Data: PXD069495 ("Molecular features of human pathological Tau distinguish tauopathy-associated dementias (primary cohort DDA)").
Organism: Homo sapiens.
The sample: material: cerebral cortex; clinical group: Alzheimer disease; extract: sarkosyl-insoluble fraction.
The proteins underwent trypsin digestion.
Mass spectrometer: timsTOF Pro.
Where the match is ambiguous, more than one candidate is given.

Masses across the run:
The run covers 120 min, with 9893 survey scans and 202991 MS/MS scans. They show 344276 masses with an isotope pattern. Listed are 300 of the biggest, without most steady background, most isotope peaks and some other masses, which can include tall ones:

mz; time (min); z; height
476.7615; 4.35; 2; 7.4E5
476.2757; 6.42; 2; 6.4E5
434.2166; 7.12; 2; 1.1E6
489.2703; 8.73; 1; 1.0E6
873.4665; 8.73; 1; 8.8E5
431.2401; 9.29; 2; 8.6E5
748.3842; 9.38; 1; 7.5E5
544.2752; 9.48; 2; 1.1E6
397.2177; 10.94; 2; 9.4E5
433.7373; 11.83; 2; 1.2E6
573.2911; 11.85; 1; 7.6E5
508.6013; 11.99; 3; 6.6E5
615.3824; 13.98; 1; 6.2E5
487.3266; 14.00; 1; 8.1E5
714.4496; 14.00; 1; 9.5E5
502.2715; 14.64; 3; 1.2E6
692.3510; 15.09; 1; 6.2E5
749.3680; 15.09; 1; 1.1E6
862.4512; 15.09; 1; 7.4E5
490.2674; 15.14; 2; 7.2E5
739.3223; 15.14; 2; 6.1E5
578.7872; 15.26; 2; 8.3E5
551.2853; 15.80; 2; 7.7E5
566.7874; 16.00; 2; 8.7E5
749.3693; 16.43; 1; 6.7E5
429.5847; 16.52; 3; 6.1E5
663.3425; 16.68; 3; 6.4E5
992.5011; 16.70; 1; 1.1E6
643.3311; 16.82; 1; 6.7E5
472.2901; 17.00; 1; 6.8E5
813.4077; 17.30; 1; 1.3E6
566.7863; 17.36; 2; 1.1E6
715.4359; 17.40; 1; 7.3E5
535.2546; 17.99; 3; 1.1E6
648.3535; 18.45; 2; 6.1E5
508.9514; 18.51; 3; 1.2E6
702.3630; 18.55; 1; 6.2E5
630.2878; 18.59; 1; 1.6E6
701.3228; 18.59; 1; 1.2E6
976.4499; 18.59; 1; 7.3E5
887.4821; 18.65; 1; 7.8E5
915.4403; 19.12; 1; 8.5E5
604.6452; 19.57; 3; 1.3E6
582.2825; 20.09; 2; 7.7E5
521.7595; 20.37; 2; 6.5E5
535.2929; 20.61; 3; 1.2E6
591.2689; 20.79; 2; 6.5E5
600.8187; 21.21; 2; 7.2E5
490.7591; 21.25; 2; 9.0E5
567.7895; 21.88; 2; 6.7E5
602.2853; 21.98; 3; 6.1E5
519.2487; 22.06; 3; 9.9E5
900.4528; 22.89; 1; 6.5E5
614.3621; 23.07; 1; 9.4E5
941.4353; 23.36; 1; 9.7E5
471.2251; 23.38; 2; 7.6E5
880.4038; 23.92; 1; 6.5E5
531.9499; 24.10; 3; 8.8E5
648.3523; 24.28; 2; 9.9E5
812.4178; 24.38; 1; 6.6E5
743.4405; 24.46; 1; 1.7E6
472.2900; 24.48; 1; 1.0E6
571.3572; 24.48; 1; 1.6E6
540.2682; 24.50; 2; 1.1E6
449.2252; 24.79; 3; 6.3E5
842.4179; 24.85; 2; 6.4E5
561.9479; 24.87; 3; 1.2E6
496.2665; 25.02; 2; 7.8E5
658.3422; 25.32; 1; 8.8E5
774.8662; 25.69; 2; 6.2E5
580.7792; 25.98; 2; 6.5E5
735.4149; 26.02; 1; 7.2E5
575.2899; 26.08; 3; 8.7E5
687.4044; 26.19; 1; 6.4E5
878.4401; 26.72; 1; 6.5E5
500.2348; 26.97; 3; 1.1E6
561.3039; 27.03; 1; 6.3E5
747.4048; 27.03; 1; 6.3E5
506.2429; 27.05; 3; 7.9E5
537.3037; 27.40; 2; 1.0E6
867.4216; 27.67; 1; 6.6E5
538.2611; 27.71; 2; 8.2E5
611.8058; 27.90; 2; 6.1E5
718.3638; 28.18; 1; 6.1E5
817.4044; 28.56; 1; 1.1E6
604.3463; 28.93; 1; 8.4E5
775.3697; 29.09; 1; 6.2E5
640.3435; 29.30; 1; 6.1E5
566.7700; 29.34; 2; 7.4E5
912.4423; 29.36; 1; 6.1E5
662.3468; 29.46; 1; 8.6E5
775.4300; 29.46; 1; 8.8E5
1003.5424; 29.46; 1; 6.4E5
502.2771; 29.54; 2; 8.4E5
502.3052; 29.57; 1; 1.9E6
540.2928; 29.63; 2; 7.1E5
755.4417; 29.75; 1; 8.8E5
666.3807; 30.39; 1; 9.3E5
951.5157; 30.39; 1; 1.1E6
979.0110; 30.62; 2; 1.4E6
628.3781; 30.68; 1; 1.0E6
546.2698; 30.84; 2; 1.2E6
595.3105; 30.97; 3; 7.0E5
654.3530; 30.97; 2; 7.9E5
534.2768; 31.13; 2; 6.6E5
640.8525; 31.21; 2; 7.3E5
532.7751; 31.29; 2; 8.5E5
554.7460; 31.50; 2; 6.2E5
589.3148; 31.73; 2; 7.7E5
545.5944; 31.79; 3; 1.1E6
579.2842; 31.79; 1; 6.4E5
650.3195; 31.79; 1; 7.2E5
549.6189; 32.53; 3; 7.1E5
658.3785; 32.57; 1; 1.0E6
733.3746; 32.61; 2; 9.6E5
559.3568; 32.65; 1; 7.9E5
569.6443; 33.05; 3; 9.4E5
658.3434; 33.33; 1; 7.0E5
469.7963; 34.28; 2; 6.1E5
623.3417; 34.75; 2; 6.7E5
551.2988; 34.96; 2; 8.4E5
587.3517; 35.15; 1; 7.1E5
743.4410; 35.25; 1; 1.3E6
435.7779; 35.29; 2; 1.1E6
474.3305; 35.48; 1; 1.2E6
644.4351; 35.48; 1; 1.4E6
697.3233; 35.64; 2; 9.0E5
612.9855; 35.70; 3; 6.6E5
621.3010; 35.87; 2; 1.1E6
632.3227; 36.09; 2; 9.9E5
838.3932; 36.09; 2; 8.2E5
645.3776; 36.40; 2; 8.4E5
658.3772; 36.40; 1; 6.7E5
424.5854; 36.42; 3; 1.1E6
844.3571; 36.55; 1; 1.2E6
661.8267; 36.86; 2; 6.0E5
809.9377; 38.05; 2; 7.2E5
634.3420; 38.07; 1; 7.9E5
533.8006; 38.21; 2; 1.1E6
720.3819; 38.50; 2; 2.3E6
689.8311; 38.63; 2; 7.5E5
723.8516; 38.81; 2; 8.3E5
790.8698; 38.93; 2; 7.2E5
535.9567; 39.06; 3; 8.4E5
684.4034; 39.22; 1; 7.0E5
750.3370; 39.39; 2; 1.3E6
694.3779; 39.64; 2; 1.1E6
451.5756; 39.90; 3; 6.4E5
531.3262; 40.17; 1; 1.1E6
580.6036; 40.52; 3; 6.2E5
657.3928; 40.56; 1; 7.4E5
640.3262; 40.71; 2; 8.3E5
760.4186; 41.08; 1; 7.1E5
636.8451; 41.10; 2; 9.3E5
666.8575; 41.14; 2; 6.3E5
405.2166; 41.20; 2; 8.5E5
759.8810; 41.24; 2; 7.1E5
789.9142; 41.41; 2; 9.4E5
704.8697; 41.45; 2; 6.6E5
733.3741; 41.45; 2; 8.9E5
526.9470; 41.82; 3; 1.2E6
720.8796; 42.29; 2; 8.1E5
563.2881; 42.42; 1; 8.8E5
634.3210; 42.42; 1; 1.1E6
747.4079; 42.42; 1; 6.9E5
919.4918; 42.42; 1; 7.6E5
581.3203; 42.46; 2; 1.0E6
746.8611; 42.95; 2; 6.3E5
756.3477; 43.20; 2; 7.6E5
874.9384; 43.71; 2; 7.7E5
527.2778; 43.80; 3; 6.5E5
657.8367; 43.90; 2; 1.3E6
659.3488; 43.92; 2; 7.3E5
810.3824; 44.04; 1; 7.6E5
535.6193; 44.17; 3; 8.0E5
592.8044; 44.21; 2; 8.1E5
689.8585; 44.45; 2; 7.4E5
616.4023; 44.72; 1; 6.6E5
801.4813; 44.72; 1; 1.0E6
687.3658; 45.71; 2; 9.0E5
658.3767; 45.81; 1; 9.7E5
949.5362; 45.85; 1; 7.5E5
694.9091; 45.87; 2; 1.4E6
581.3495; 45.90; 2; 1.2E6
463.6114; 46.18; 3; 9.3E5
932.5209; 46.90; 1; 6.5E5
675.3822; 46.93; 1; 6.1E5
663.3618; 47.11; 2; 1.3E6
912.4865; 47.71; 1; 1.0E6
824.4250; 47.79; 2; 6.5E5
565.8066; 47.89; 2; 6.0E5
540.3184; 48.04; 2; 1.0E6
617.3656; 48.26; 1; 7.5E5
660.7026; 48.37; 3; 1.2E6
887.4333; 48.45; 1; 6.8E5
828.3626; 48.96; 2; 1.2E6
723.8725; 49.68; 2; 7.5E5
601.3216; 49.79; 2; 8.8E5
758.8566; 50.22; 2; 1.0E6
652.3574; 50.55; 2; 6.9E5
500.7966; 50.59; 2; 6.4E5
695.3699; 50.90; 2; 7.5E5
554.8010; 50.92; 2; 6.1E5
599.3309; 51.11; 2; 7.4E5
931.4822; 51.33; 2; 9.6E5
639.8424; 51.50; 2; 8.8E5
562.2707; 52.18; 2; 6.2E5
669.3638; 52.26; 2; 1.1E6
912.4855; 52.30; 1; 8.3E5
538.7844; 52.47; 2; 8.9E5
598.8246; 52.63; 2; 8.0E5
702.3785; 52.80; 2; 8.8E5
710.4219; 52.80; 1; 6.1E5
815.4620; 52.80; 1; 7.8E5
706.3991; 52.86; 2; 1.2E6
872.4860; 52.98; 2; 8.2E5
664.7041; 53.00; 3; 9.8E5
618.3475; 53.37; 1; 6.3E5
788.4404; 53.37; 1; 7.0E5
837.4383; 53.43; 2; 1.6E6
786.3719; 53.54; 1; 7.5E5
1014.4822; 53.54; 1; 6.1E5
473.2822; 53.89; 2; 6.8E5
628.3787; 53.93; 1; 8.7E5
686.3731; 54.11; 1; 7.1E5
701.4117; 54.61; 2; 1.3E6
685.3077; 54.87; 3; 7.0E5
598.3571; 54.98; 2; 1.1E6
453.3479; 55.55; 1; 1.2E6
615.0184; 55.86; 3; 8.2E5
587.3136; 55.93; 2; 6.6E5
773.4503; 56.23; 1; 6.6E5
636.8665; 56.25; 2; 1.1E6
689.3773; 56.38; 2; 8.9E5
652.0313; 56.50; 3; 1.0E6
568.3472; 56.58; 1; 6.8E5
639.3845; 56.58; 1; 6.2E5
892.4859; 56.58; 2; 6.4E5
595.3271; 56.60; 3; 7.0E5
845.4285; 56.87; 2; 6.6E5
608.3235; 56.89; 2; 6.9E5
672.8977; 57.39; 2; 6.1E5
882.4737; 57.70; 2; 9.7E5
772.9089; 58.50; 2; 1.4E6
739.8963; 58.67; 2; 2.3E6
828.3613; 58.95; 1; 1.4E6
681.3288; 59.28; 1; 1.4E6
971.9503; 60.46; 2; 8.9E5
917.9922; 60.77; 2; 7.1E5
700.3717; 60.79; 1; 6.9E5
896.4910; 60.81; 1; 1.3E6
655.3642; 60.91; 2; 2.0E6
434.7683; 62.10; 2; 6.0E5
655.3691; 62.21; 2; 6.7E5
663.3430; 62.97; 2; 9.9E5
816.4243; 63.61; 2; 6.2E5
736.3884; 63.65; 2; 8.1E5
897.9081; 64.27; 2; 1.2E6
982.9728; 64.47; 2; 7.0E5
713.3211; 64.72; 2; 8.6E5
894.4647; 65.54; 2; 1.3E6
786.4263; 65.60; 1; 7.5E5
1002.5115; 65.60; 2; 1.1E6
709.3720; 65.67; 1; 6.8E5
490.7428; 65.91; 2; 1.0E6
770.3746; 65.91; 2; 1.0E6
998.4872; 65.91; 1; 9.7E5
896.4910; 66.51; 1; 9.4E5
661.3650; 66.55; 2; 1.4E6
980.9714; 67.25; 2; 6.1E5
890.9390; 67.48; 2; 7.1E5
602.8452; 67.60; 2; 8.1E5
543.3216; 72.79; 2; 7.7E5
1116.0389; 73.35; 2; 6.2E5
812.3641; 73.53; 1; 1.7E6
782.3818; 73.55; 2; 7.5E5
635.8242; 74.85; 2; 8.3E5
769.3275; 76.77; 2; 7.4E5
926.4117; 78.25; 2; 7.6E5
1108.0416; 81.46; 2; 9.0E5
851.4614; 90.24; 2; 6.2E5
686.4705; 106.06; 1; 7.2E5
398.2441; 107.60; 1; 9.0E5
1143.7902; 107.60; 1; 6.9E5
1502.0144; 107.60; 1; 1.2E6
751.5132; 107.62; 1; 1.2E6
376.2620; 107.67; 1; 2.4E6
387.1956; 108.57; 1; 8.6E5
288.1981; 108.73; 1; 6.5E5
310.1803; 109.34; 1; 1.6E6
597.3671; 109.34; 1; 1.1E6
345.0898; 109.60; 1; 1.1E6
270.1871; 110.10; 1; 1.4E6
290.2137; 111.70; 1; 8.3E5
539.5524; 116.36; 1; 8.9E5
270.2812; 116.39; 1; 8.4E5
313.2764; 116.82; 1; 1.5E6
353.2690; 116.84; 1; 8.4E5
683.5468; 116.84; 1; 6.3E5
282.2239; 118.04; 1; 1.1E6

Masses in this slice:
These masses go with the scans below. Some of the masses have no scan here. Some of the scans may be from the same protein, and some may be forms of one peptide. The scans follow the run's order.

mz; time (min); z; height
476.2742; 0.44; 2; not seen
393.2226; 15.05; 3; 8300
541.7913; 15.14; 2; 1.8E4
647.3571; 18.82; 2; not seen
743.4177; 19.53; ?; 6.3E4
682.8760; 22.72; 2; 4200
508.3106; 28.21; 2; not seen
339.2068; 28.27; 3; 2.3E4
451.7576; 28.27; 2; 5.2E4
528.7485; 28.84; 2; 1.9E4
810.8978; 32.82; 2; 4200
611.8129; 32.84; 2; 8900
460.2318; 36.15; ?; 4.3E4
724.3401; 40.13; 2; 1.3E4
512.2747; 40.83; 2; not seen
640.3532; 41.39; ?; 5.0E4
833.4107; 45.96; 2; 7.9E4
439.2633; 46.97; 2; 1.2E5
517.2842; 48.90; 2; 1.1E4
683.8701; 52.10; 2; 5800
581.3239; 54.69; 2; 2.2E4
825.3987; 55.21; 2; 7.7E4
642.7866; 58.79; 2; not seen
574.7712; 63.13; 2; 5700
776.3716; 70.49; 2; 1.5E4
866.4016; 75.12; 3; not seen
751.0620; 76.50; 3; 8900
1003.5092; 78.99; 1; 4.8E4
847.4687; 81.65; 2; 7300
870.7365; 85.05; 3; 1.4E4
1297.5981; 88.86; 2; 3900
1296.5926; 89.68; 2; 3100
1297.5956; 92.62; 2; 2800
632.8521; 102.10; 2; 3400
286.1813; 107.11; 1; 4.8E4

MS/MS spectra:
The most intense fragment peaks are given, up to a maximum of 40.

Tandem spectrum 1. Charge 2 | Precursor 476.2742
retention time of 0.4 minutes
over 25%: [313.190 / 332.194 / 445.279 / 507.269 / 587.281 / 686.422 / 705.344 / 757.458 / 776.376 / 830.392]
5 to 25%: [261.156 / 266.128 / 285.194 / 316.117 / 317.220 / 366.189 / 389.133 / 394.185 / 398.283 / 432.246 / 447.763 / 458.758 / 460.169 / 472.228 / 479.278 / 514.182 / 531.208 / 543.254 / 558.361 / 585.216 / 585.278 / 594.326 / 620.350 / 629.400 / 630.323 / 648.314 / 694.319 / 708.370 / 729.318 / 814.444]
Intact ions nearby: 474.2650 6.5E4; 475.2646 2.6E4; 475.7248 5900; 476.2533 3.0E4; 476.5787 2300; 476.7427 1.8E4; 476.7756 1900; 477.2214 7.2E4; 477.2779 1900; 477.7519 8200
Proposed sequence: GHAGAIIAGGK (confident, 99%)
Fragment annotation:
* 261.16 = y3
* 266.13 = b3
* 313.19 = internal-AGAI
* 332.19 = y4
* 366.19 = a5
* 394.19 = b5
* 445.28 = y5
* 447.76 = y10^2+
* 507.27 = b6
* 558.36 = y6
* 620.35 = b7
* 629.40 = y7
* 686.42 = y8
* 757.46 = y9

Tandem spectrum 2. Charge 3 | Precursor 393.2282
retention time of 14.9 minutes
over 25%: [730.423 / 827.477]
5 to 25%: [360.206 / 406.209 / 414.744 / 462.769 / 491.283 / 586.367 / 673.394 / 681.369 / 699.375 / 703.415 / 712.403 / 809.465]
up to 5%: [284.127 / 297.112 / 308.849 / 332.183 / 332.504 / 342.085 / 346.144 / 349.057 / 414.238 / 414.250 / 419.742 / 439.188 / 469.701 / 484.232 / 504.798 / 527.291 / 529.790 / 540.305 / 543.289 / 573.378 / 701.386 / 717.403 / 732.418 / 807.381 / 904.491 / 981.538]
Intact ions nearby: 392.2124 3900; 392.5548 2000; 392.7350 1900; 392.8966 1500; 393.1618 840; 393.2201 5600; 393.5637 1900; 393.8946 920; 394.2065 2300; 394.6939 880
Proposed sequence: VPGPPGSSRPVK (confident, 99%)
Fragment annotation:
* 308.85 = y9^3+
* 360.21 = y11^3+
* 406.21 = internal-PGPPG
* 414.24 = y8^2+
* 462.77 = y9^2+
* 491.28 = y10^2+
* 586.37 = y5
* 673.39 = y6
* 712.40 = y7-H2O
* 730.42 = y7
* 809.47 = y8-H2O
* 827.48 = y8
* 981.54 = y10

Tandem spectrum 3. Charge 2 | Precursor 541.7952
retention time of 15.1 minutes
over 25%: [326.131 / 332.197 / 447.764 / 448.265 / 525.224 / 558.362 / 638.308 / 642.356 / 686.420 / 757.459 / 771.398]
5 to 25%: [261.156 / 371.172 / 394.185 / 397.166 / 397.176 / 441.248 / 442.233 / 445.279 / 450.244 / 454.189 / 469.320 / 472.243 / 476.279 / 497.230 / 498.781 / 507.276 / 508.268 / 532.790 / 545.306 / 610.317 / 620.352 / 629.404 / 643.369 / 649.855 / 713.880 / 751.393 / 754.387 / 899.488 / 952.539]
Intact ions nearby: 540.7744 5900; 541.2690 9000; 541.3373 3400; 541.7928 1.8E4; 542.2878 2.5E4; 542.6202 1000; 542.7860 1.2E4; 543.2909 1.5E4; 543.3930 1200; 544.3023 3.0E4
Compared with scan 1, this peptide measures about 131.04 Da heavier. Recurring here: scan 1's y3, y4, y5, y6, y7, y8, y9 and y10^2+. Moved by the same mass: scan 1's b3 to 397.17 (b4 here), b5 to 525.22 (b6 here), b6 to 638.31 (b7 here), b7 to 751.39 (b8 here).
Proposed sequence: MGHAGAIIAGGK (confident, 99%)
Fragment annotation:
* 261.16 = y3
* 326.13 = b3
* 332.20 = y4
* 397.17 = b4
* 445.28 = y5
* 447.76 = y10^2+
* 454.19 = b5
* 476.28 = y11^2+
* 497.23 = a6
* 525.22 = b6
* 532.79 = prec-H2O^2+
* 558.36 = y6
* 610.32 = a7
* 629.40 = y7
* 638.31 = b7
* 686.42 = y8
* 751.39 = b8
* 757.46 = y9

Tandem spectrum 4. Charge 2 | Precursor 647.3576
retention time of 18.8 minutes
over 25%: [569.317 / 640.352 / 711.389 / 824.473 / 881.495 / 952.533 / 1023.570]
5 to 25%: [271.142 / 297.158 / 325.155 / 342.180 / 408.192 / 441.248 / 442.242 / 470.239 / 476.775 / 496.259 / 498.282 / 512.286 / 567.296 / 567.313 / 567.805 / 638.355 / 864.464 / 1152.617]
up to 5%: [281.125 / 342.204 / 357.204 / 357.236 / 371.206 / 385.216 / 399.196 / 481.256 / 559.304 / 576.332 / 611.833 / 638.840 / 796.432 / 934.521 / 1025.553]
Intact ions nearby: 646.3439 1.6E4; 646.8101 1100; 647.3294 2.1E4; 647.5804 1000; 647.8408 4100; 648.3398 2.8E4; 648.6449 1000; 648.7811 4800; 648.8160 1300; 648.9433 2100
Proposed sequence: AAQAAGLAAAHSVR (confident, 99%)
Fragment annotation:
* 271.14 = b3
* 325.16 = b4-NH3
* 342.18 = b4
* 441.25 = y9^2+
* 442.24 = a6
* 470.24 = b6
* 476.78 = y10^2+
* 481.26 = y4-NH3
* 498.28 = y4
* 512.29 = y11^2+
* 567.31 = y12-H2O^2+
* 567.81 = y12-NH3^2+
* 569.32 = y5
* 611.83 = y13^2+
* 638.36 = prec-H2O^2+
* 638.84 = prec-NH3^2+
* 640.35 = y6
* 711.39 = y7
* 796.43 = b10
* 824.47 = y8
* 864.46 = y9-NH3
* 881.50 = y9
* 934.52 = y10-H2O
* 952.53 = y10
* 1023.57 = y11

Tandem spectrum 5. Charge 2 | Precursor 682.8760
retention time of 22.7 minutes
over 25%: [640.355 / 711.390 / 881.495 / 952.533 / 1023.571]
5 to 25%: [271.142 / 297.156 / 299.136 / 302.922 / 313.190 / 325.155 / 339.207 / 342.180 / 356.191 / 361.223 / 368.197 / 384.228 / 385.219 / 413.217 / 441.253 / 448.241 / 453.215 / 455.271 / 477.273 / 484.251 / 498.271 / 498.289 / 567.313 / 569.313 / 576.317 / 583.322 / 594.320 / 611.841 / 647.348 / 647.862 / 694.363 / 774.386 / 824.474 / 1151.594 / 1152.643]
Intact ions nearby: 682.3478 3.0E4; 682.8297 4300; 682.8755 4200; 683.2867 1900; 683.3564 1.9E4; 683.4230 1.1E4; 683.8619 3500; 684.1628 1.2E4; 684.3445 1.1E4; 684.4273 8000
Relative to scan 4, this peptide measures about 71.04 Da heavier. Shared peaks include scan 4's y6, y7, y8, y9, y9^2+, y10, y11 and y13^2+. Shifted by that mass: that scan's b3 to 342.18 (b4 here), b4 to 413.22 (b5 here).
Proposed sequence: AAAQAAGLAAAHSVR (confident, 99%)
Fragment annotation:
* 271.14 = internal-AAQ
* 325.16 = b4-NH3
* 342.18 = b4
* 361.22 = y3
* 385.22 = a5
* 413.22 = b5
* 441.25 = y9^2+
* 484.25 = b6
* 498.27 = y4
* 567.31 = y12-H2O^2+
* 569.31 = y5
* 576.32 = y12^2+
* 611.84 = y13^2+
* 640.36 = y6
* 647.35 = y14^2+
* 694.36 = y7-NH3
* 711.39 = y7
* 824.47 = y8
* 881.50 = y9
* 952.53 = y10
* 1023.57 = y11

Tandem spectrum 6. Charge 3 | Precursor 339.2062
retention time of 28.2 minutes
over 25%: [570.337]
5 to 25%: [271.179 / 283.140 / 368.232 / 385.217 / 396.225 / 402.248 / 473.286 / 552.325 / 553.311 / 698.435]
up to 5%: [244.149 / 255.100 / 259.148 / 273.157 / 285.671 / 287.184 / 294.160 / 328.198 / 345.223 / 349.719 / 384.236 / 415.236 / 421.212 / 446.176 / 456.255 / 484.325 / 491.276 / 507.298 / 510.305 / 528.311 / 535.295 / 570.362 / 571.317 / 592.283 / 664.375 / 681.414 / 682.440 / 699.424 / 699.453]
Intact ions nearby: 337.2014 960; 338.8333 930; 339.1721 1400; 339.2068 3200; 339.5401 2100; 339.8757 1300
Proposed sequence: IGFKPAGGIR (confident, 99%)
Fragment annotation:
* 271.18 = y2-NH3
* 283.14 = internal-PAGG
* 285.67 = y6^2+
* 328.20 = y3-NH3
* 345.22 = y3
* 349.72 = y7^2+
* 384.24 = y4-H2O
* 385.22 = y4-NH3
* 396.23 = internal-PAGGI
* 402.25 = y4
* 456.26 = y5-NH3
* 473.29 = y5
* 553.31 = y6-NH3
* 570.34 = y6
* 681.41 = y7-NH3
* 698.44 = y7

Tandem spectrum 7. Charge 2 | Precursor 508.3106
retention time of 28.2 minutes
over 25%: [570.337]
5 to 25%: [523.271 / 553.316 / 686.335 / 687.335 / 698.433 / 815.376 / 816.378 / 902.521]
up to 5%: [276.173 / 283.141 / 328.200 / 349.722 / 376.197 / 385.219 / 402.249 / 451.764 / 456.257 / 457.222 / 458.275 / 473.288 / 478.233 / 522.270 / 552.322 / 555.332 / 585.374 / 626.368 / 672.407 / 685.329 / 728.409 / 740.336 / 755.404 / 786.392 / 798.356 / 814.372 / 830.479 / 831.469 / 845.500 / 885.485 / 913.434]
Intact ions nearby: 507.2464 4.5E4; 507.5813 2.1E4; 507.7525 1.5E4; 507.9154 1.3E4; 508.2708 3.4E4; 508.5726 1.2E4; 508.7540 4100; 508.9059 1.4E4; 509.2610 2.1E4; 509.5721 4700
The same neutral mass as scan 6, at another charge and at about the same time. Shared peaks include scan 6's y4, y5, y6, y7 and y7^2+.
Proposed sequence: IGFKPAGGIR (confident, 99%)
Fragment annotation:
* 276.17 = internal-FK
* 283.14 = internal-PAGG
* 328.20 = y3-NH3
* 349.72 = y7^2+
* 385.22 = y4-NH3
* 402.25 = y4
* 451.76 = y9^2+
* 456.26 = y5-NH3
* 473.29 = y5
* 553.32 = y6-NH3
* 570.34 = y6
* 698.43 = y7
* 728.41 = b8
* 845.50 = y8
* 885.49 = y9-NH3
* 902.52 = y9

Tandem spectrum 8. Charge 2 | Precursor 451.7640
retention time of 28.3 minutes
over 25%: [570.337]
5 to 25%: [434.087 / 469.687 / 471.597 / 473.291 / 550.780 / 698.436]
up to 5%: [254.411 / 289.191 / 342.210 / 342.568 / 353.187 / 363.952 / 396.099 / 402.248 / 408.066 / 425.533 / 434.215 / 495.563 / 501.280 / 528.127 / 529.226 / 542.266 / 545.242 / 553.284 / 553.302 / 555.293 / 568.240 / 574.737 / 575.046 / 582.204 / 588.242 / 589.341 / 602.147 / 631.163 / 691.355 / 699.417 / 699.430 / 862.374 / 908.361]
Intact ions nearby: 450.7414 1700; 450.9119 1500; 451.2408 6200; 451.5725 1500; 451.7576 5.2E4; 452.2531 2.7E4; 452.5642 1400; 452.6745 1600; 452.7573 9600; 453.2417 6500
Relative to scan 6, this peptide measures about 113.08 Da lighter. The two peak together, so the shorter may have broken off the longer in the ion source. The peaks in common include that scan's y4, y5, y6 and y7.
Proposed sequence: GFKPAGGIR (probable, 95%)
Fragment annotation:
* 402.25 = y4
* 473.29 = y5
* 501.28 = b5
* 553.30 = y6-NH3
* 570.34 = y6
* 698.44 = y7

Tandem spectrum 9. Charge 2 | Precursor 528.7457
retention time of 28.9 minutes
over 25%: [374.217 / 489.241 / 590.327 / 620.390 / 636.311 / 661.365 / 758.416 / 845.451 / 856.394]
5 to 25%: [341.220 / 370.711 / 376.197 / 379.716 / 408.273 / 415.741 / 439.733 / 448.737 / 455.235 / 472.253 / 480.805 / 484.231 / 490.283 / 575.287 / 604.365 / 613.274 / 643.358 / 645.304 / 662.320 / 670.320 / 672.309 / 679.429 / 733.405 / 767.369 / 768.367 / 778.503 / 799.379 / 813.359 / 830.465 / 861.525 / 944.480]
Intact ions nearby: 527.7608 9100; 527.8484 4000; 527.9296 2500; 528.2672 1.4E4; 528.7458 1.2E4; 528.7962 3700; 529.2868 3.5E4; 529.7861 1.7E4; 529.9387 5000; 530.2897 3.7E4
Proposed sequence: unidentified

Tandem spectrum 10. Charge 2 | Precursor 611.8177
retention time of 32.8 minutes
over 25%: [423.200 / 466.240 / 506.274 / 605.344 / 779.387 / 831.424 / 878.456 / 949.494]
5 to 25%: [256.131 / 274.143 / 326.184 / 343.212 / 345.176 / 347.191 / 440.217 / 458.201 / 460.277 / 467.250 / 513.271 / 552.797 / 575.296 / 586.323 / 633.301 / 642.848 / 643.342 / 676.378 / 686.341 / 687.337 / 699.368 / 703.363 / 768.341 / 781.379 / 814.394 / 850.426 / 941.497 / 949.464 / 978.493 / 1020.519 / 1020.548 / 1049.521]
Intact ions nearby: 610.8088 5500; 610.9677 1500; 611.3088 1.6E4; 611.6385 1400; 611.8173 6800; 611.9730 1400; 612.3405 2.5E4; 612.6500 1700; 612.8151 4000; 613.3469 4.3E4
Proposed sequence: TTAAVC[Propionamide]VYPAR (confident, 99%)
Fragment annotation:
* 256.13 = b3-H2O
* 274.14 = b3
* 326.18 = y3-NH3
* 343.21 = y3
* 345.18 = b4
* 506.27 = y4
* 605.34 = y5
* 779.39 = y6
* 878.46 = y7
* 949.49 = y8
* 1020.52 = y9

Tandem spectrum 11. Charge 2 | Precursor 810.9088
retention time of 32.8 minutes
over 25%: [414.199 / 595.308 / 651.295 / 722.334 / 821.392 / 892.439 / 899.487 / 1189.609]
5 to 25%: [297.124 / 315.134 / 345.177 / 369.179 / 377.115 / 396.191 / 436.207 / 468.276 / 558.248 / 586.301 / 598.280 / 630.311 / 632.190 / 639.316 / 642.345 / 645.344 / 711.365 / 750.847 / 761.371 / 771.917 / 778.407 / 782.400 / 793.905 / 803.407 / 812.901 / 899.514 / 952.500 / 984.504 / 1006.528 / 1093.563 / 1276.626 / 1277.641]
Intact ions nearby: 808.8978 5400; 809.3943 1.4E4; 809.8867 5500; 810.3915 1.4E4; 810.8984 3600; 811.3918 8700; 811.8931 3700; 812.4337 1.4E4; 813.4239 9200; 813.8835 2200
Proposed sequence: VSASSPSLAVASQSDSK (confident, 99%)
Fragment annotation:
* 345.18 = b4
* 414.20 = b5-H2O
* 436.21 = y4
* 586.30 = y12-H2O^2+
* 595.31 = y12^2+
* 598.28 = b7-H2O
* 630.31 = y13-NH3^2+
* 651.30 = y6
* 711.37 = b8-H2O
* 722.33 = y7
* 761.37 = y16^2+
* 782.40 = b9-H2O
* 821.39 = y8
* 892.44 = y9
* 899.49 = b10
* 952.50 = b11-H2O
* 1189.61 = y12
* 1276.63 = y13
* 1277.64 = y13 isotope

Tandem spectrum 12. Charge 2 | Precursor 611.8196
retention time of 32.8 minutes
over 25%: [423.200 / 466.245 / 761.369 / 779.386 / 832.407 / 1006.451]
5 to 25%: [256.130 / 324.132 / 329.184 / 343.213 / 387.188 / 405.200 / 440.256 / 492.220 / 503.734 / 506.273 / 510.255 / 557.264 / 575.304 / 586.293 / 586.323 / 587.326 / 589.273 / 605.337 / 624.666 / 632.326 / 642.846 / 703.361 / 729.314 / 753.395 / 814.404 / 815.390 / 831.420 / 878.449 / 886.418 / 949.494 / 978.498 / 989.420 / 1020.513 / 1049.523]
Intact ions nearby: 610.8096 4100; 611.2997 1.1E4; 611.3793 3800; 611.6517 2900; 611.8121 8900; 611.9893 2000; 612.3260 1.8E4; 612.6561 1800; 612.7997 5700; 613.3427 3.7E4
Same precursor as scan 10 and at about the same time. Recurring here: scan 10's y3, y4, y5, y6, y7, y8 and y9.
Proposed sequence: TTAAVC[Propionamide]VYPAR (confident, 99%)
Fragment annotation:
* 256.13 = b3-H2O
* 343.21 = y3
* 506.27 = y4
* 605.34 = y5
* 779.39 = y6
* 878.45 = y7
* 949.49 = y8
* 1020.51 = y9

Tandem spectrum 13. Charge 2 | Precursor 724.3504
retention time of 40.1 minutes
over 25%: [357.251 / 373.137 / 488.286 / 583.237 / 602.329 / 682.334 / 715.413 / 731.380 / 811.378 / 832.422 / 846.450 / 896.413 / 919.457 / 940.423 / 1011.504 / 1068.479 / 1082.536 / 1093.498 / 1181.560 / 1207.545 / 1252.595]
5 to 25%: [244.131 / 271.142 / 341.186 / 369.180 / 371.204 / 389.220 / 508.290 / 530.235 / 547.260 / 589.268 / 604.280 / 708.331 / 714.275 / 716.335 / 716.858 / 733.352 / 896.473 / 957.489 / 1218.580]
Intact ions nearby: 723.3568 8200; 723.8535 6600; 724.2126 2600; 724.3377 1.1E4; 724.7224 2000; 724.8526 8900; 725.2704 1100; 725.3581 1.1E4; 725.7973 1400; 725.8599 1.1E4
Proposed sequence: EVDEQMLNVQNK selected as M+1 (probable, 90%)
Fragment annotation:
* 244.13 = y2-NH3
* 371.20 = y3-H2O
* 373.14 = internal-DEQ
* 389.22 = y3
* 488.29 = y4
* 583.24 = b5-H2O
* 602.33 = y5
* 714.28 = b6-H2O
* 715.41 = y6
* 846.45 = y7
* 957.49 = y8-NH3
* 1218.58 = y10
Likely interfering peptide: AGLNC[Propionamide]STENMPIK (2+), giving y3 357.25, y6 731.38, y7 832.42, y8 919.46, y10 1207.55

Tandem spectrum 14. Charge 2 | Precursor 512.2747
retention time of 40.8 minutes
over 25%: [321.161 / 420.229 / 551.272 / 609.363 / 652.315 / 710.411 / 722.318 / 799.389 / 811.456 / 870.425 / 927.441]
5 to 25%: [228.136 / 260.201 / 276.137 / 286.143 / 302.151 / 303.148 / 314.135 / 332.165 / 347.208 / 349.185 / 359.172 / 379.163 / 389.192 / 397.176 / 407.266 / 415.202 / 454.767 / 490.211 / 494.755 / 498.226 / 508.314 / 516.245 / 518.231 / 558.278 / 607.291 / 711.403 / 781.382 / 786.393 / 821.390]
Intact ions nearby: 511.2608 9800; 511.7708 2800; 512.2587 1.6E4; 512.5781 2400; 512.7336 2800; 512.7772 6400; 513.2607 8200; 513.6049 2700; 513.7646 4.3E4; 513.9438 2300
Proposed sequence: DPTTTTFLK (confident, 99%)
Fragment annotation:
* 260.20 = y2
* 286.14 = a3
* 314.14 = b3
* 397.18 = b4-H2O
* 407.27 = y3
* 498.23 = b5-H2O
* 508.31 = y4
* 609.36 = y5
* 710.41 = y6
* 811.46 = y7

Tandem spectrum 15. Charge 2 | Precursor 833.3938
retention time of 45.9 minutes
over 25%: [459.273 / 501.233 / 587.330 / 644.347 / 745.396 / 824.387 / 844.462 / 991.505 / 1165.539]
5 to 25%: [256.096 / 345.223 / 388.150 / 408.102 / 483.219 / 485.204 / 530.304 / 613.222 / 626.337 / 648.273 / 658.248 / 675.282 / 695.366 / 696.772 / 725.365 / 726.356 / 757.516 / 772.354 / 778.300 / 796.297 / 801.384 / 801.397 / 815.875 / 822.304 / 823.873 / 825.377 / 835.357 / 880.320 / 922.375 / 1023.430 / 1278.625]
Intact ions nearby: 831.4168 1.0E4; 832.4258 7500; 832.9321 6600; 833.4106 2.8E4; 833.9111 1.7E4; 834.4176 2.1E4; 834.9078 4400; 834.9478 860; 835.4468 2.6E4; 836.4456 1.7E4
Proposed sequence: DTGNLC[Propionamide]M[Oxidation]VTGGANLGR (confident, 99%)
Fragment annotation:
* 256.10 = b3-H2O
* 345.22 = y3
* 388.15 = b4
* 459.27 = y4
* 483.22 = b5-H2O
* 501.23 = b5
* 530.30 = y5
* 587.33 = y6
* 644.35 = y7
* 658.25 = b6-NH3
* 675.28 = b6
* 745.40 = y8
* 801.38 = prec-CH4SO^2+
* 822.30 = b7
* 824.39 = prec-H2O^2+
* 844.46 = y9
* 991.51 = y10
* 1165.54 = y11
* 1278.63 = y12

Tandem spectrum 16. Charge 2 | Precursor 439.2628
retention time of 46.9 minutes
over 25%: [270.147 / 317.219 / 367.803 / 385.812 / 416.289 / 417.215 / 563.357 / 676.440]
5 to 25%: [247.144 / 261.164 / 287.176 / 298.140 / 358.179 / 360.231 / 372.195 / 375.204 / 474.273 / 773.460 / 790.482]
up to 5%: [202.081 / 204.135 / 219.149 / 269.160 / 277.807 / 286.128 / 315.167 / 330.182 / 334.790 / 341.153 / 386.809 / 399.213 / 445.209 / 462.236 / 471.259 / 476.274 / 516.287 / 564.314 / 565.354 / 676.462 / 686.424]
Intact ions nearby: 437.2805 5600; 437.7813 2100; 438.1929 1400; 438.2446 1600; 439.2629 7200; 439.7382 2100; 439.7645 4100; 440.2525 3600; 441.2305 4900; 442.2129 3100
Proposed sequence: SNIFVIGK (confident, 99%)
Fragment annotation:
* 202.08 = b2
* 204.14 = y2
* 219.15 = internal-FV-CO
* 247.14 = internal-FV
* 298.14 = b3-NH3
* 315.17 = b3
* 317.22 = y3
* 360.23 = internal-IFV
* 375.20 = internal-NIF
* 416.29 = y4
* 445.21 = b4-NH3
* 462.24 = b4
* 474.27 = internal-NIFV
* 563.36 = y5
* 676.44 = y6
* 773.46 = y7-NH3
* 790.48 = y7

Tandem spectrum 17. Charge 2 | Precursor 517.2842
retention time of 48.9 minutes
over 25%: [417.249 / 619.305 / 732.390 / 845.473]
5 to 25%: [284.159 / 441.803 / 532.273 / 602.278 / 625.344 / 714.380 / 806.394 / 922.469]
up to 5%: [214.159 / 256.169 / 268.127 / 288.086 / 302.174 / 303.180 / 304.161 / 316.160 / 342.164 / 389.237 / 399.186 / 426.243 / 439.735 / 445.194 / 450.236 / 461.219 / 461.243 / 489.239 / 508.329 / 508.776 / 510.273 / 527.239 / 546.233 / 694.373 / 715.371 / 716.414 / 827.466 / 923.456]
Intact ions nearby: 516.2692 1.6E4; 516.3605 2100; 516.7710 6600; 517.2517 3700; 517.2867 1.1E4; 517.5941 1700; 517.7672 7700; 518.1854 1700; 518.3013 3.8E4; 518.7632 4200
Proposed sequence: STLLSDIER (confident, 99%)
Fragment annotation:
* 284.16 = b3-H2O
* 302.17 = b3
* 304.16 = y2
* 417.25 = y3
* 445.19 = internal-SDIE
* 532.27 = y4
* 602.28 = y5-NH3
* 619.31 = y5
* 714.38 = y6-H2O
* 732.39 = y6
* 827.47 = y7-H2O
* 845.47 = y7

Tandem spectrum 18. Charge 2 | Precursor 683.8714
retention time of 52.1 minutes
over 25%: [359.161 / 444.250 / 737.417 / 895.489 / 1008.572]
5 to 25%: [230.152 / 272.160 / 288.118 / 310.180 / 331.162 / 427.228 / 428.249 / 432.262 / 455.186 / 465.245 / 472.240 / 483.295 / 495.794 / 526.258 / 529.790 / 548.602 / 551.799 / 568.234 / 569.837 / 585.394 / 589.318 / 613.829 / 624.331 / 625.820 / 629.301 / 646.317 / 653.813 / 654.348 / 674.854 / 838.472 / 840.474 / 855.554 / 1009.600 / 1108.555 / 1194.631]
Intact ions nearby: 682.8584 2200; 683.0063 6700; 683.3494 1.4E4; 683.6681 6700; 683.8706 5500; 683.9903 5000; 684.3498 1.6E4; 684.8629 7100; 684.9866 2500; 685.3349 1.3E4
Proposed sequence: ATGELGTLTNVYK (confident, 99%)
Fragment annotation:
* 272.16 = internal-LGT
* 288.12 = internal-TGE
* 310.18 = y2
* 331.16 = a4
* 359.16 = b4
* 428.25 = internal-LTNV
* 472.24 = b5
* 495.79 = y9-H2O^2+
* 589.32 = y11-NH3^2+
* 624.33 = y5
* 674.85 = prec-H2O^2+
* 737.42 = y6
* 838.47 = y7
* 895.49 = y8
* 1008.57 = y9
* 1194.63 = y11

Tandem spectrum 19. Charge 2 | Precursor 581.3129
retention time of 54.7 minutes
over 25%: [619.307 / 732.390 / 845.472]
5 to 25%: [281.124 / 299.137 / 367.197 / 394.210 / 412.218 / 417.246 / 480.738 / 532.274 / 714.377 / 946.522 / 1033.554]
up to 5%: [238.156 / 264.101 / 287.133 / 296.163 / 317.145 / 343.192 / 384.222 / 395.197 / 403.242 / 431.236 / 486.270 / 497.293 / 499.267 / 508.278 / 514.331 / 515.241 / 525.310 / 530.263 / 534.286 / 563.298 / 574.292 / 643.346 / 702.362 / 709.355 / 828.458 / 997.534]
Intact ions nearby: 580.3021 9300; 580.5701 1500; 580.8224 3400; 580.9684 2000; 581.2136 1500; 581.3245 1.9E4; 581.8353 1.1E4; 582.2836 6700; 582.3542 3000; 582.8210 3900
Against scan 17, the neutral mass is about 128.06 Da heavier. Shared peaks include that scan's y3, y4, y5, y6 and y7.
Proposed sequence: GASTLLSDIER (confident, 99%)
Fragment annotation:
* 287.13 = y2-NH3
* 299.14 = b4-H2O
* 317.15 = b4
* 412.22 = b5-H2O
* 417.25 = y3
* 508.28 = y9-H2O^2+
* 532.27 = y4
* 619.31 = y5
* 714.38 = y6-H2O
* 732.39 = y6
* 845.47 = y7
* 946.52 = y8
* 1033.55 = y9

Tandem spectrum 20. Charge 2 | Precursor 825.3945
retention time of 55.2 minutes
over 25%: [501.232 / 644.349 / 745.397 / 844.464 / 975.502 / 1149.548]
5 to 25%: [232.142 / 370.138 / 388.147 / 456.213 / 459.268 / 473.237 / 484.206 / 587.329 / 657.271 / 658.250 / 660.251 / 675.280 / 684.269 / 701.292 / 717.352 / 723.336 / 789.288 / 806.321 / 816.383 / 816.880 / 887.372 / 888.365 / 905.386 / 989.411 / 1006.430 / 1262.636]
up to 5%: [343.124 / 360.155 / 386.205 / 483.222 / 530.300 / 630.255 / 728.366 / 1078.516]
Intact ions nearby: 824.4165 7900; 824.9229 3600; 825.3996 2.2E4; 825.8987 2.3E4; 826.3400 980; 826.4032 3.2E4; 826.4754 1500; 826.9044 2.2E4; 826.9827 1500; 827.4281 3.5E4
Relative to scan 15, the neutral mass is about 16.00 Da lighter. Shared peaks include that scan's b5, b6, y4, y5, y6, y7, y8 and y9. Moved by the same mass: that scan's b7 to 806.32, y10 to 975.50, y11 to 1149.55, y12 to 1262.64.
Proposed sequence: DTGNLC[Propionamide]MVTGGANLGR (confident, 99%)
Fragment annotation:
* 232.14 = y2
* 370.14 = b4-H2O
* 386.21 = internal-TGNL
* 388.15 = b4
* 459.27 = y4
* 473.24 = a5
* 483.22 = b5-H2O
* 484.21 = b5-NH3
* 501.23 = b5
* 530.30 = y5
* 587.33 = y6
* 644.35 = y7
* 657.27 = b6-H2O
* 658.25 = b6-NH3
* 675.28 = b6
* 717.35 = y14^2+
* 728.37 = y8-NH3
* 745.40 = y8
* 789.29 = b7-NH3
* 806.32 = b7
* 816.38 = prec-H2O^2+
* 816.88 = prec-NH3^2+
* 844.46 = y9
* 887.37 = b8-H2O
* 888.37 = b8-NH3
* 905.39 = b8
* 975.50 = y10
* 989.41 = b9-NH3
* 1006.43 = b9
* 1149.55 = y11
* 1262.64 = y12

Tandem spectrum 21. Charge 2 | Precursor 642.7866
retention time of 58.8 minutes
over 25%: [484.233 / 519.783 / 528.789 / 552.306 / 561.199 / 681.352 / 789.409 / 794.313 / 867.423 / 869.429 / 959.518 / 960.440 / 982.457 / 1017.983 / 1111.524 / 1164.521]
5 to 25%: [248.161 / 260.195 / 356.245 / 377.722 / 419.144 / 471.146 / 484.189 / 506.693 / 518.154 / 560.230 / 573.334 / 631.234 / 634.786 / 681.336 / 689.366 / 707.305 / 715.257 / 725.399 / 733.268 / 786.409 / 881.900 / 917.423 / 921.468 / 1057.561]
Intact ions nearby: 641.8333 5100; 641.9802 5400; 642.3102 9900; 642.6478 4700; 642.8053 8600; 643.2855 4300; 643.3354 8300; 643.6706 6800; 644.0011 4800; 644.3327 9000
Proposed sequence: C[Propionamide]GADWEEYIK (confident, 99%)
Fragment annotation:
* 260.20 = y2
* 552.31 = y4
* 681.35 = y5
* 715.26 = b6-H2O
* 733.27 = b6
* 867.42 = y6
* 982.46 = y7

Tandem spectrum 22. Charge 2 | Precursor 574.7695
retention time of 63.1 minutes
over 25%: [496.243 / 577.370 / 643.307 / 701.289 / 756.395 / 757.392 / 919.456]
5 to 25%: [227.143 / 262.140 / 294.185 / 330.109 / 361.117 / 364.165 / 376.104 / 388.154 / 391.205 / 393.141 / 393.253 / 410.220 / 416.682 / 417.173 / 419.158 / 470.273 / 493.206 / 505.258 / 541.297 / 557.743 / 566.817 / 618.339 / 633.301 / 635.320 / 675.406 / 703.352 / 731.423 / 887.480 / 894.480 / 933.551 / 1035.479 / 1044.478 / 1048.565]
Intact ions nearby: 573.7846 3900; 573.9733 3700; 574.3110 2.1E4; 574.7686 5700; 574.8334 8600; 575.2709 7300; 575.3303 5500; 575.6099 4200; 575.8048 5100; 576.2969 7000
Proposed sequence: NDYIFSFDK (confident, 99%)
Fragment annotation:
* 262.14 = y2
* 393.14 = b3
* 496.24 = y4
* 643.31 = y5
* 756.40 = y6
* 919.46 = y7

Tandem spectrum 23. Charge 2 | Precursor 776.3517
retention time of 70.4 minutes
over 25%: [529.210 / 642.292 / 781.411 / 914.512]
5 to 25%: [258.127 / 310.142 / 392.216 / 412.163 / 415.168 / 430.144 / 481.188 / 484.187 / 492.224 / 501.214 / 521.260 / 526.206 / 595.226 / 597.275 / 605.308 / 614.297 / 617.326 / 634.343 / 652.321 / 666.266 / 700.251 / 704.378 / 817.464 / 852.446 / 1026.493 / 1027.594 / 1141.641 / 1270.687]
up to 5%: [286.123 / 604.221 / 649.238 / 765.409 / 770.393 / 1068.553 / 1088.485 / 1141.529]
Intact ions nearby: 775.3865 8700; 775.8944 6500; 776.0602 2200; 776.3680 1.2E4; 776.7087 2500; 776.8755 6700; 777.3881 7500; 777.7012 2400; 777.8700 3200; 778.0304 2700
Proposed sequence: [Gln->pyro-Glu]-QWNNC[Propionamide]AFLESSAK (confident, 99%)
Fragment annotation:
* 392.22 = y4
* 412.16 = b3
* 521.26 = y5
* 526.21 = b4
* 634.34 = y6
* 700.25 = b5
* 781.41 = y7
* 852.45 = y8
* 1026.49 = y9

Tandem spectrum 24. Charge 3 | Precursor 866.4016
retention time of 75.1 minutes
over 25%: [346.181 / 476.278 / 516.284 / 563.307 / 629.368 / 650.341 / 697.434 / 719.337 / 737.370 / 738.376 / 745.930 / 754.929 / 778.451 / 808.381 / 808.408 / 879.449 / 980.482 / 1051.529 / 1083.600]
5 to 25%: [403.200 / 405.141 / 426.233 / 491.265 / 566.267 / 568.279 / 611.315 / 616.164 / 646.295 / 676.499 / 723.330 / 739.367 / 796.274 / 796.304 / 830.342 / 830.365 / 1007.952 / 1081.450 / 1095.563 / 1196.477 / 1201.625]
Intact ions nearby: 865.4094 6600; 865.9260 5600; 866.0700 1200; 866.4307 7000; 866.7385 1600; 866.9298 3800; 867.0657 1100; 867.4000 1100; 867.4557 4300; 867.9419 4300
Proposed sequence: LC[Propionamide]YVALDFEQEMAMAASSSSLEK selected as M+3 (possible, 60%); alternatively LC[Propionamide]YVALDFEQ[Deamidated]EMAMAASSSSLEK selected as M+2 (unlikely, 30%)
Either deamidation, or the instrument picked a heavier isotope.
Fragment annotation for the leading candidate:
* 476.28 = y4
* 563.31 = y5
* 650.34 = y6
* 737.37 = y7
* 738.38 = y7 isotope
* 808.41 = y8
* 879.45 = y9

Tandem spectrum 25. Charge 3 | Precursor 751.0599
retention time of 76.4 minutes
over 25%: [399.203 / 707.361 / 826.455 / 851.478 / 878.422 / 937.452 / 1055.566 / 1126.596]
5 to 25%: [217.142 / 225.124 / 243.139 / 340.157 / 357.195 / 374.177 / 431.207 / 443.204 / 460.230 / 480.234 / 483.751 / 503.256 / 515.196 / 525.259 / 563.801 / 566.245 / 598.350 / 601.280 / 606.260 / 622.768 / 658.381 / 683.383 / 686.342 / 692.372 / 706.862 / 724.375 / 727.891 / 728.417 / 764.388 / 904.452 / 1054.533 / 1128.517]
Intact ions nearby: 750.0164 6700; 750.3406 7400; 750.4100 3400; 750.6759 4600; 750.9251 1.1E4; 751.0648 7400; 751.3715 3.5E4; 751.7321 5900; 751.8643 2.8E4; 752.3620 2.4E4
Proposed sequence: AAGC[Propionamide]NIPVASVAAGFPAGQTHLK (probable, 90%)
Fragment annotation:
* 563.80 = y11^2+
* 601.28 = b6
* 683.38 = y6
* 692.37 = y14^2+
* 727.89 = y15^2+
* 851.48 = y8
* 937.45 = b10-H2O
* 1054.53 = b11
* 1055.57 = y10
* 1126.60 = y11

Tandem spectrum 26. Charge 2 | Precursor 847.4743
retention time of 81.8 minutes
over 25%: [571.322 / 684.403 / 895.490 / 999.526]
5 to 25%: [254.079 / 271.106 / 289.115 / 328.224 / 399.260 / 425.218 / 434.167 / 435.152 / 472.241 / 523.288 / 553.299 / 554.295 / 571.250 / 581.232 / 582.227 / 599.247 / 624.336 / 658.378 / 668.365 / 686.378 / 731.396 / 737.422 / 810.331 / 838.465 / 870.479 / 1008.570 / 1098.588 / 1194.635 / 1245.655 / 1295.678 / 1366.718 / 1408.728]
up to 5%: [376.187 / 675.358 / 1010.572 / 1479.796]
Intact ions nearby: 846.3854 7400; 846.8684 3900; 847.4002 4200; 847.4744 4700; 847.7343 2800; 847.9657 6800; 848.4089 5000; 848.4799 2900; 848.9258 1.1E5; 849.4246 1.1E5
Against scan 18, the neutral mass is about 327.21 Da heavier. Recurring here: that scan's y5, y6, y7, y8, y9 and y11. Moved by the same mass: scan 18's b4 to 686.38 (b7 here).
Proposed sequence: TILATGELGTLTNVYK (confident, 99%)
Fragment annotation:
* 328.22 = b3
* 399.26 = b4
* 523.29 = y4
* 624.34 = y5
* 658.38 = a7
* 668.37 = b7-H2O
* 675.36 = y13-NH3^2+
* 686.38 = b7
* 731.40 = y14-H2O^2+
* 737.42 = y6
* 838.47 = y7
* 895.49 = y8
* 1008.57 = y9
* 1194.64 = y11
* 1295.68 = y12
* 1366.72 = y13
* 1479.80 = y14

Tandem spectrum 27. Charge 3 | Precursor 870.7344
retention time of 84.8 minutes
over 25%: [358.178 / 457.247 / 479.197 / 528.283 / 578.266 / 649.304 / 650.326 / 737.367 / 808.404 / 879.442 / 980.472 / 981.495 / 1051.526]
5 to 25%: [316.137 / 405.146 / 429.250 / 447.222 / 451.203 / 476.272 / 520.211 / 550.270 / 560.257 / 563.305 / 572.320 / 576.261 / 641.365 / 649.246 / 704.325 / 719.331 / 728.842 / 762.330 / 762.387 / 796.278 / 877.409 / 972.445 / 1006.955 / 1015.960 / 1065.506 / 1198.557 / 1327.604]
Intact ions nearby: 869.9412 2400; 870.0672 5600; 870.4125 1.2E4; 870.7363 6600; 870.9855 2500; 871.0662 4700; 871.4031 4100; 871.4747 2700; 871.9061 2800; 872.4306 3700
Proposed sequence: LC[Propionamide]YVALDFEQEM[Oxidation]AMAASSSSLEK (possible, 55%); alternatively LC[Propionamide]YVALDFEQEMAM[Oxidation]AASSSSLEK (unlikely, 35%)
Same sequence; the site is what is uncertain.
Fragment annotation for the leading candidate:
* 405.15 = internal-QEM[Oxidation]
* 447.22 = internal-ALDF
* 451.20 = b3
* 476.27 = y4
* 550.27 = b4
* 563.31 = y5
* 737.37 = y7
* 808.40 = y8
* 879.44 = y9

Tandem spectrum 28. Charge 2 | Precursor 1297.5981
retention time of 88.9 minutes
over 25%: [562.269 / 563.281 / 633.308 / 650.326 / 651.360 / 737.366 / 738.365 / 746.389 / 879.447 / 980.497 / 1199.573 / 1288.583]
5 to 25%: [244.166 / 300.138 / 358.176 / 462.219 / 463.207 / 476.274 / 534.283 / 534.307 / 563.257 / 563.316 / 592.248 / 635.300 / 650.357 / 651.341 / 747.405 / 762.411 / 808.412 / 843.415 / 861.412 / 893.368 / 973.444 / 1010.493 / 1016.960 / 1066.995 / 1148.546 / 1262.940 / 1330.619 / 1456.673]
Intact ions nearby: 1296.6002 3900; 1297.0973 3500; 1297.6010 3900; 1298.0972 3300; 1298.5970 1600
Proposed sequence: LC[Propionamide]YVALDFEQEMAMAASSSSLEK (probable, 90%)
Fragment annotation:
* 476.27 = y4
* 563.32 = y5
* 633.31 = y6-NH3
* 650.33 = y6
* 737.37 = y7
* 808.41 = y8
* 879.45 = y9
* 1010.49 = y10
* 1288.58 = prec-H2O^2+

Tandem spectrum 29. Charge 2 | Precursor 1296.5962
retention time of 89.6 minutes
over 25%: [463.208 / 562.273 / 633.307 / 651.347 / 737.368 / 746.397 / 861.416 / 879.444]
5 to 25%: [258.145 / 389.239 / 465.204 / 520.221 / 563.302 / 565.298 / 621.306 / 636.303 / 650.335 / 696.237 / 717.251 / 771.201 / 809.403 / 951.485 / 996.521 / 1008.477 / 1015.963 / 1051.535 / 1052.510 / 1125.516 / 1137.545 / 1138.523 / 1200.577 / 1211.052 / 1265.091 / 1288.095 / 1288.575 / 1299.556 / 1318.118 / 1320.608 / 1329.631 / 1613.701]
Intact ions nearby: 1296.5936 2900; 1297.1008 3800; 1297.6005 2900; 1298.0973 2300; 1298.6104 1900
Proposed sequence: not identified

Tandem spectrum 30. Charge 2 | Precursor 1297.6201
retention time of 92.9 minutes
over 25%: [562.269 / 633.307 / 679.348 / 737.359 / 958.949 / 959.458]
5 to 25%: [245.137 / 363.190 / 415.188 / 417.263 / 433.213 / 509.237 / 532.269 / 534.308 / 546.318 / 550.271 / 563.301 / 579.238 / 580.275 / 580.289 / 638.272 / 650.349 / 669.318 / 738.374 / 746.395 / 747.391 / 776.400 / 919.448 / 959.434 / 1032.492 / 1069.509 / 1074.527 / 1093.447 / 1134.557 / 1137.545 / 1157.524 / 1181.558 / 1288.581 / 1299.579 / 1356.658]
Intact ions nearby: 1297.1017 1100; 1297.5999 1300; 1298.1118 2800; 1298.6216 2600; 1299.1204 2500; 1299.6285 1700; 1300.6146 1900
Proposed sequence: LC[Propionamide]YVALDFEQEMAMAASSSSLEK (possible, 60%)
Fragment annotation:
* 532.27 = b4-H2O
* 550.27 = b4
* 563.30 = y5
* 633.31 = y6-NH3
* 737.36 = y7
* 1288.58 = prec-H2O^2+

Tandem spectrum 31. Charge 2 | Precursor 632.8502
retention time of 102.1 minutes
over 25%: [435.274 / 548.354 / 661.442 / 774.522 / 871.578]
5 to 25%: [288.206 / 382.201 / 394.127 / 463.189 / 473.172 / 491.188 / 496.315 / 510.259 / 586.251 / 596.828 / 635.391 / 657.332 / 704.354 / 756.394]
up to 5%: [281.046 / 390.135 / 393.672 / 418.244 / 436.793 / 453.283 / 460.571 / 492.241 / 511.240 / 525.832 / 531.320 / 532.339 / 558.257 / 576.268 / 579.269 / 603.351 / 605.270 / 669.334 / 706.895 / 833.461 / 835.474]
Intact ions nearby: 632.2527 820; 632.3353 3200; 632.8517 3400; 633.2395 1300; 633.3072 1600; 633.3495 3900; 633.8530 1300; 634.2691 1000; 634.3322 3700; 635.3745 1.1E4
Proposed sequence: EC[Trioxidation]LPLIIFLR (probable, 90%)
Fragment annotation:
* 281.05 = b2
* 288.21 = y2
* 394.13 = b3
* 418.24 = y3-NH3
* 435.27 = y3
* 463.19 = a4
* 473.17 = b4-H2O
* 491.19 = b4
* 531.32 = y4-NH3
* 548.35 = y4
* 586.25 = b5-H2O
* 661.44 = y5
* 774.52 = y6
* 871.58 = y7

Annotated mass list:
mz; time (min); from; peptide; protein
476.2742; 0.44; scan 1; GHAGAIIAGGK; SUCLG1
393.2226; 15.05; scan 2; VPGPPGSSRPVK; FKBP8
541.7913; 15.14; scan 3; MGHAGAIIAGGK; SUCLG1
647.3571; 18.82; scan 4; AAQAAGLAAAHSVR; BLOC1S3
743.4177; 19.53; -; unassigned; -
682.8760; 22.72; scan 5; AAAQAAGLAAAHSVR; BLOC1S3
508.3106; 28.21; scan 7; IGFKPAGGIR; DERA
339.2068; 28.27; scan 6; IGFKPAGGIR; DERA
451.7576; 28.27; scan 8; GFKPAGGIR; DERA
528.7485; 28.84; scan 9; unassigned; -
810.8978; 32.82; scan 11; VSASSPSLAVASQSDSK; NR3C1
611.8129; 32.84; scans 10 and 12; TTAAVC[Propionamide]VYPAR; DERA
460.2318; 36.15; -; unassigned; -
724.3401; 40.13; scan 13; EVDEQMLNVQNK selected as M+1; TUBB4B (or a close relative)
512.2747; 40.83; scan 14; DPTTTTFLK; NDRG4
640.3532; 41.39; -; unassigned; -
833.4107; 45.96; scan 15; DTGNLC[Propionamide]M[Oxidation]VTGGANLGR; RPS4X
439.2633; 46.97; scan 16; SNIFVIGK; RPS4X
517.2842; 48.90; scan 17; STLLSDIER; DERA
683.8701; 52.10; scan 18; ATGELGTLTNVYK; DERA
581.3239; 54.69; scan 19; GASTLLSDIER; DERA
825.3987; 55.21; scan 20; DTGNLC[Propionamide]MVTGGANLGR; RPS4X
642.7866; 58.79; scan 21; C[Propionamide]GADWEEYIK; ARMT1
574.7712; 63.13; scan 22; NDYIFSFDK; RARS1
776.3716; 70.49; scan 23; [Gln->pyro-Glu]-QWNNC[Propionamide]AFLESSAK; RAP1B (or a close relative)
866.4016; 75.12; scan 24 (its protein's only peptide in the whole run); LC[Propionamide]YVALDFEQEMAMAASSSSLEK selected as M+3 (uncertain); POTEI (rests on one peptide)
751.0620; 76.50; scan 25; AAGC[Propionamide]NIPVASVAAGFPAGQTHLK; DERA
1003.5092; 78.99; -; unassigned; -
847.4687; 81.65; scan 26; TILATGELGTLTNVYK; DERA
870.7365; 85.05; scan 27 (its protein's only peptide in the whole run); LC[Propionamide]YVALDFEQEM[Oxidation]AMAASSSSLEK (site uncertain); POTEI (rests on one peptide)
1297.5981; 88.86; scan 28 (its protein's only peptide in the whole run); LC[Propionamide]YVALDFEQEMAMAASSSSLEK; POTEI (rests on one peptide)
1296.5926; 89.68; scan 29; unassigned; -
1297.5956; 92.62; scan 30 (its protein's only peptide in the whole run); LC[Propionamide]YVALDFEQEMAMAASSSSLEK (uncertain); POTEI, if the peptide is right (rests on one peptide)
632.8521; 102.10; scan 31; EC[Trioxidation]LPLIIFLR; RPS4X
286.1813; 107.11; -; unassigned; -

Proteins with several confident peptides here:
- Scans 1 and 3: 2 peptides of Succinate--CoA ligase [ADP/GDP-forming] subunit alpha, mitochondrial (SUCLG1, P53597). These scans cover residues 297-308 of its 346 residues.
- Scans 4 and 5: 2 peptides of Biogenesis of lysosome-related organelles complex 1 subunit 3 (BLOC1S3, Q6QNY0). These scans cover residues 147-161 of its 202 residues.
- Scans 6, 7, 8, 10, 12, 17, 18, 19, 25 and 26: 8 peptides of Deoxyribose-phosphate aldolase (DERA, Q9Y315). These scans cover residues 95-105, 115-137, 189-204, 251-260 and 289-299 of its 318 residues.
- Scans 15, 16, 20 and 31: 3 peptides of Small ribosomal subunit protein eS4, X isoform (RPS4X, P62701). These scans cover residues 40-49, 176-191 and 223-230 of its 263 residues.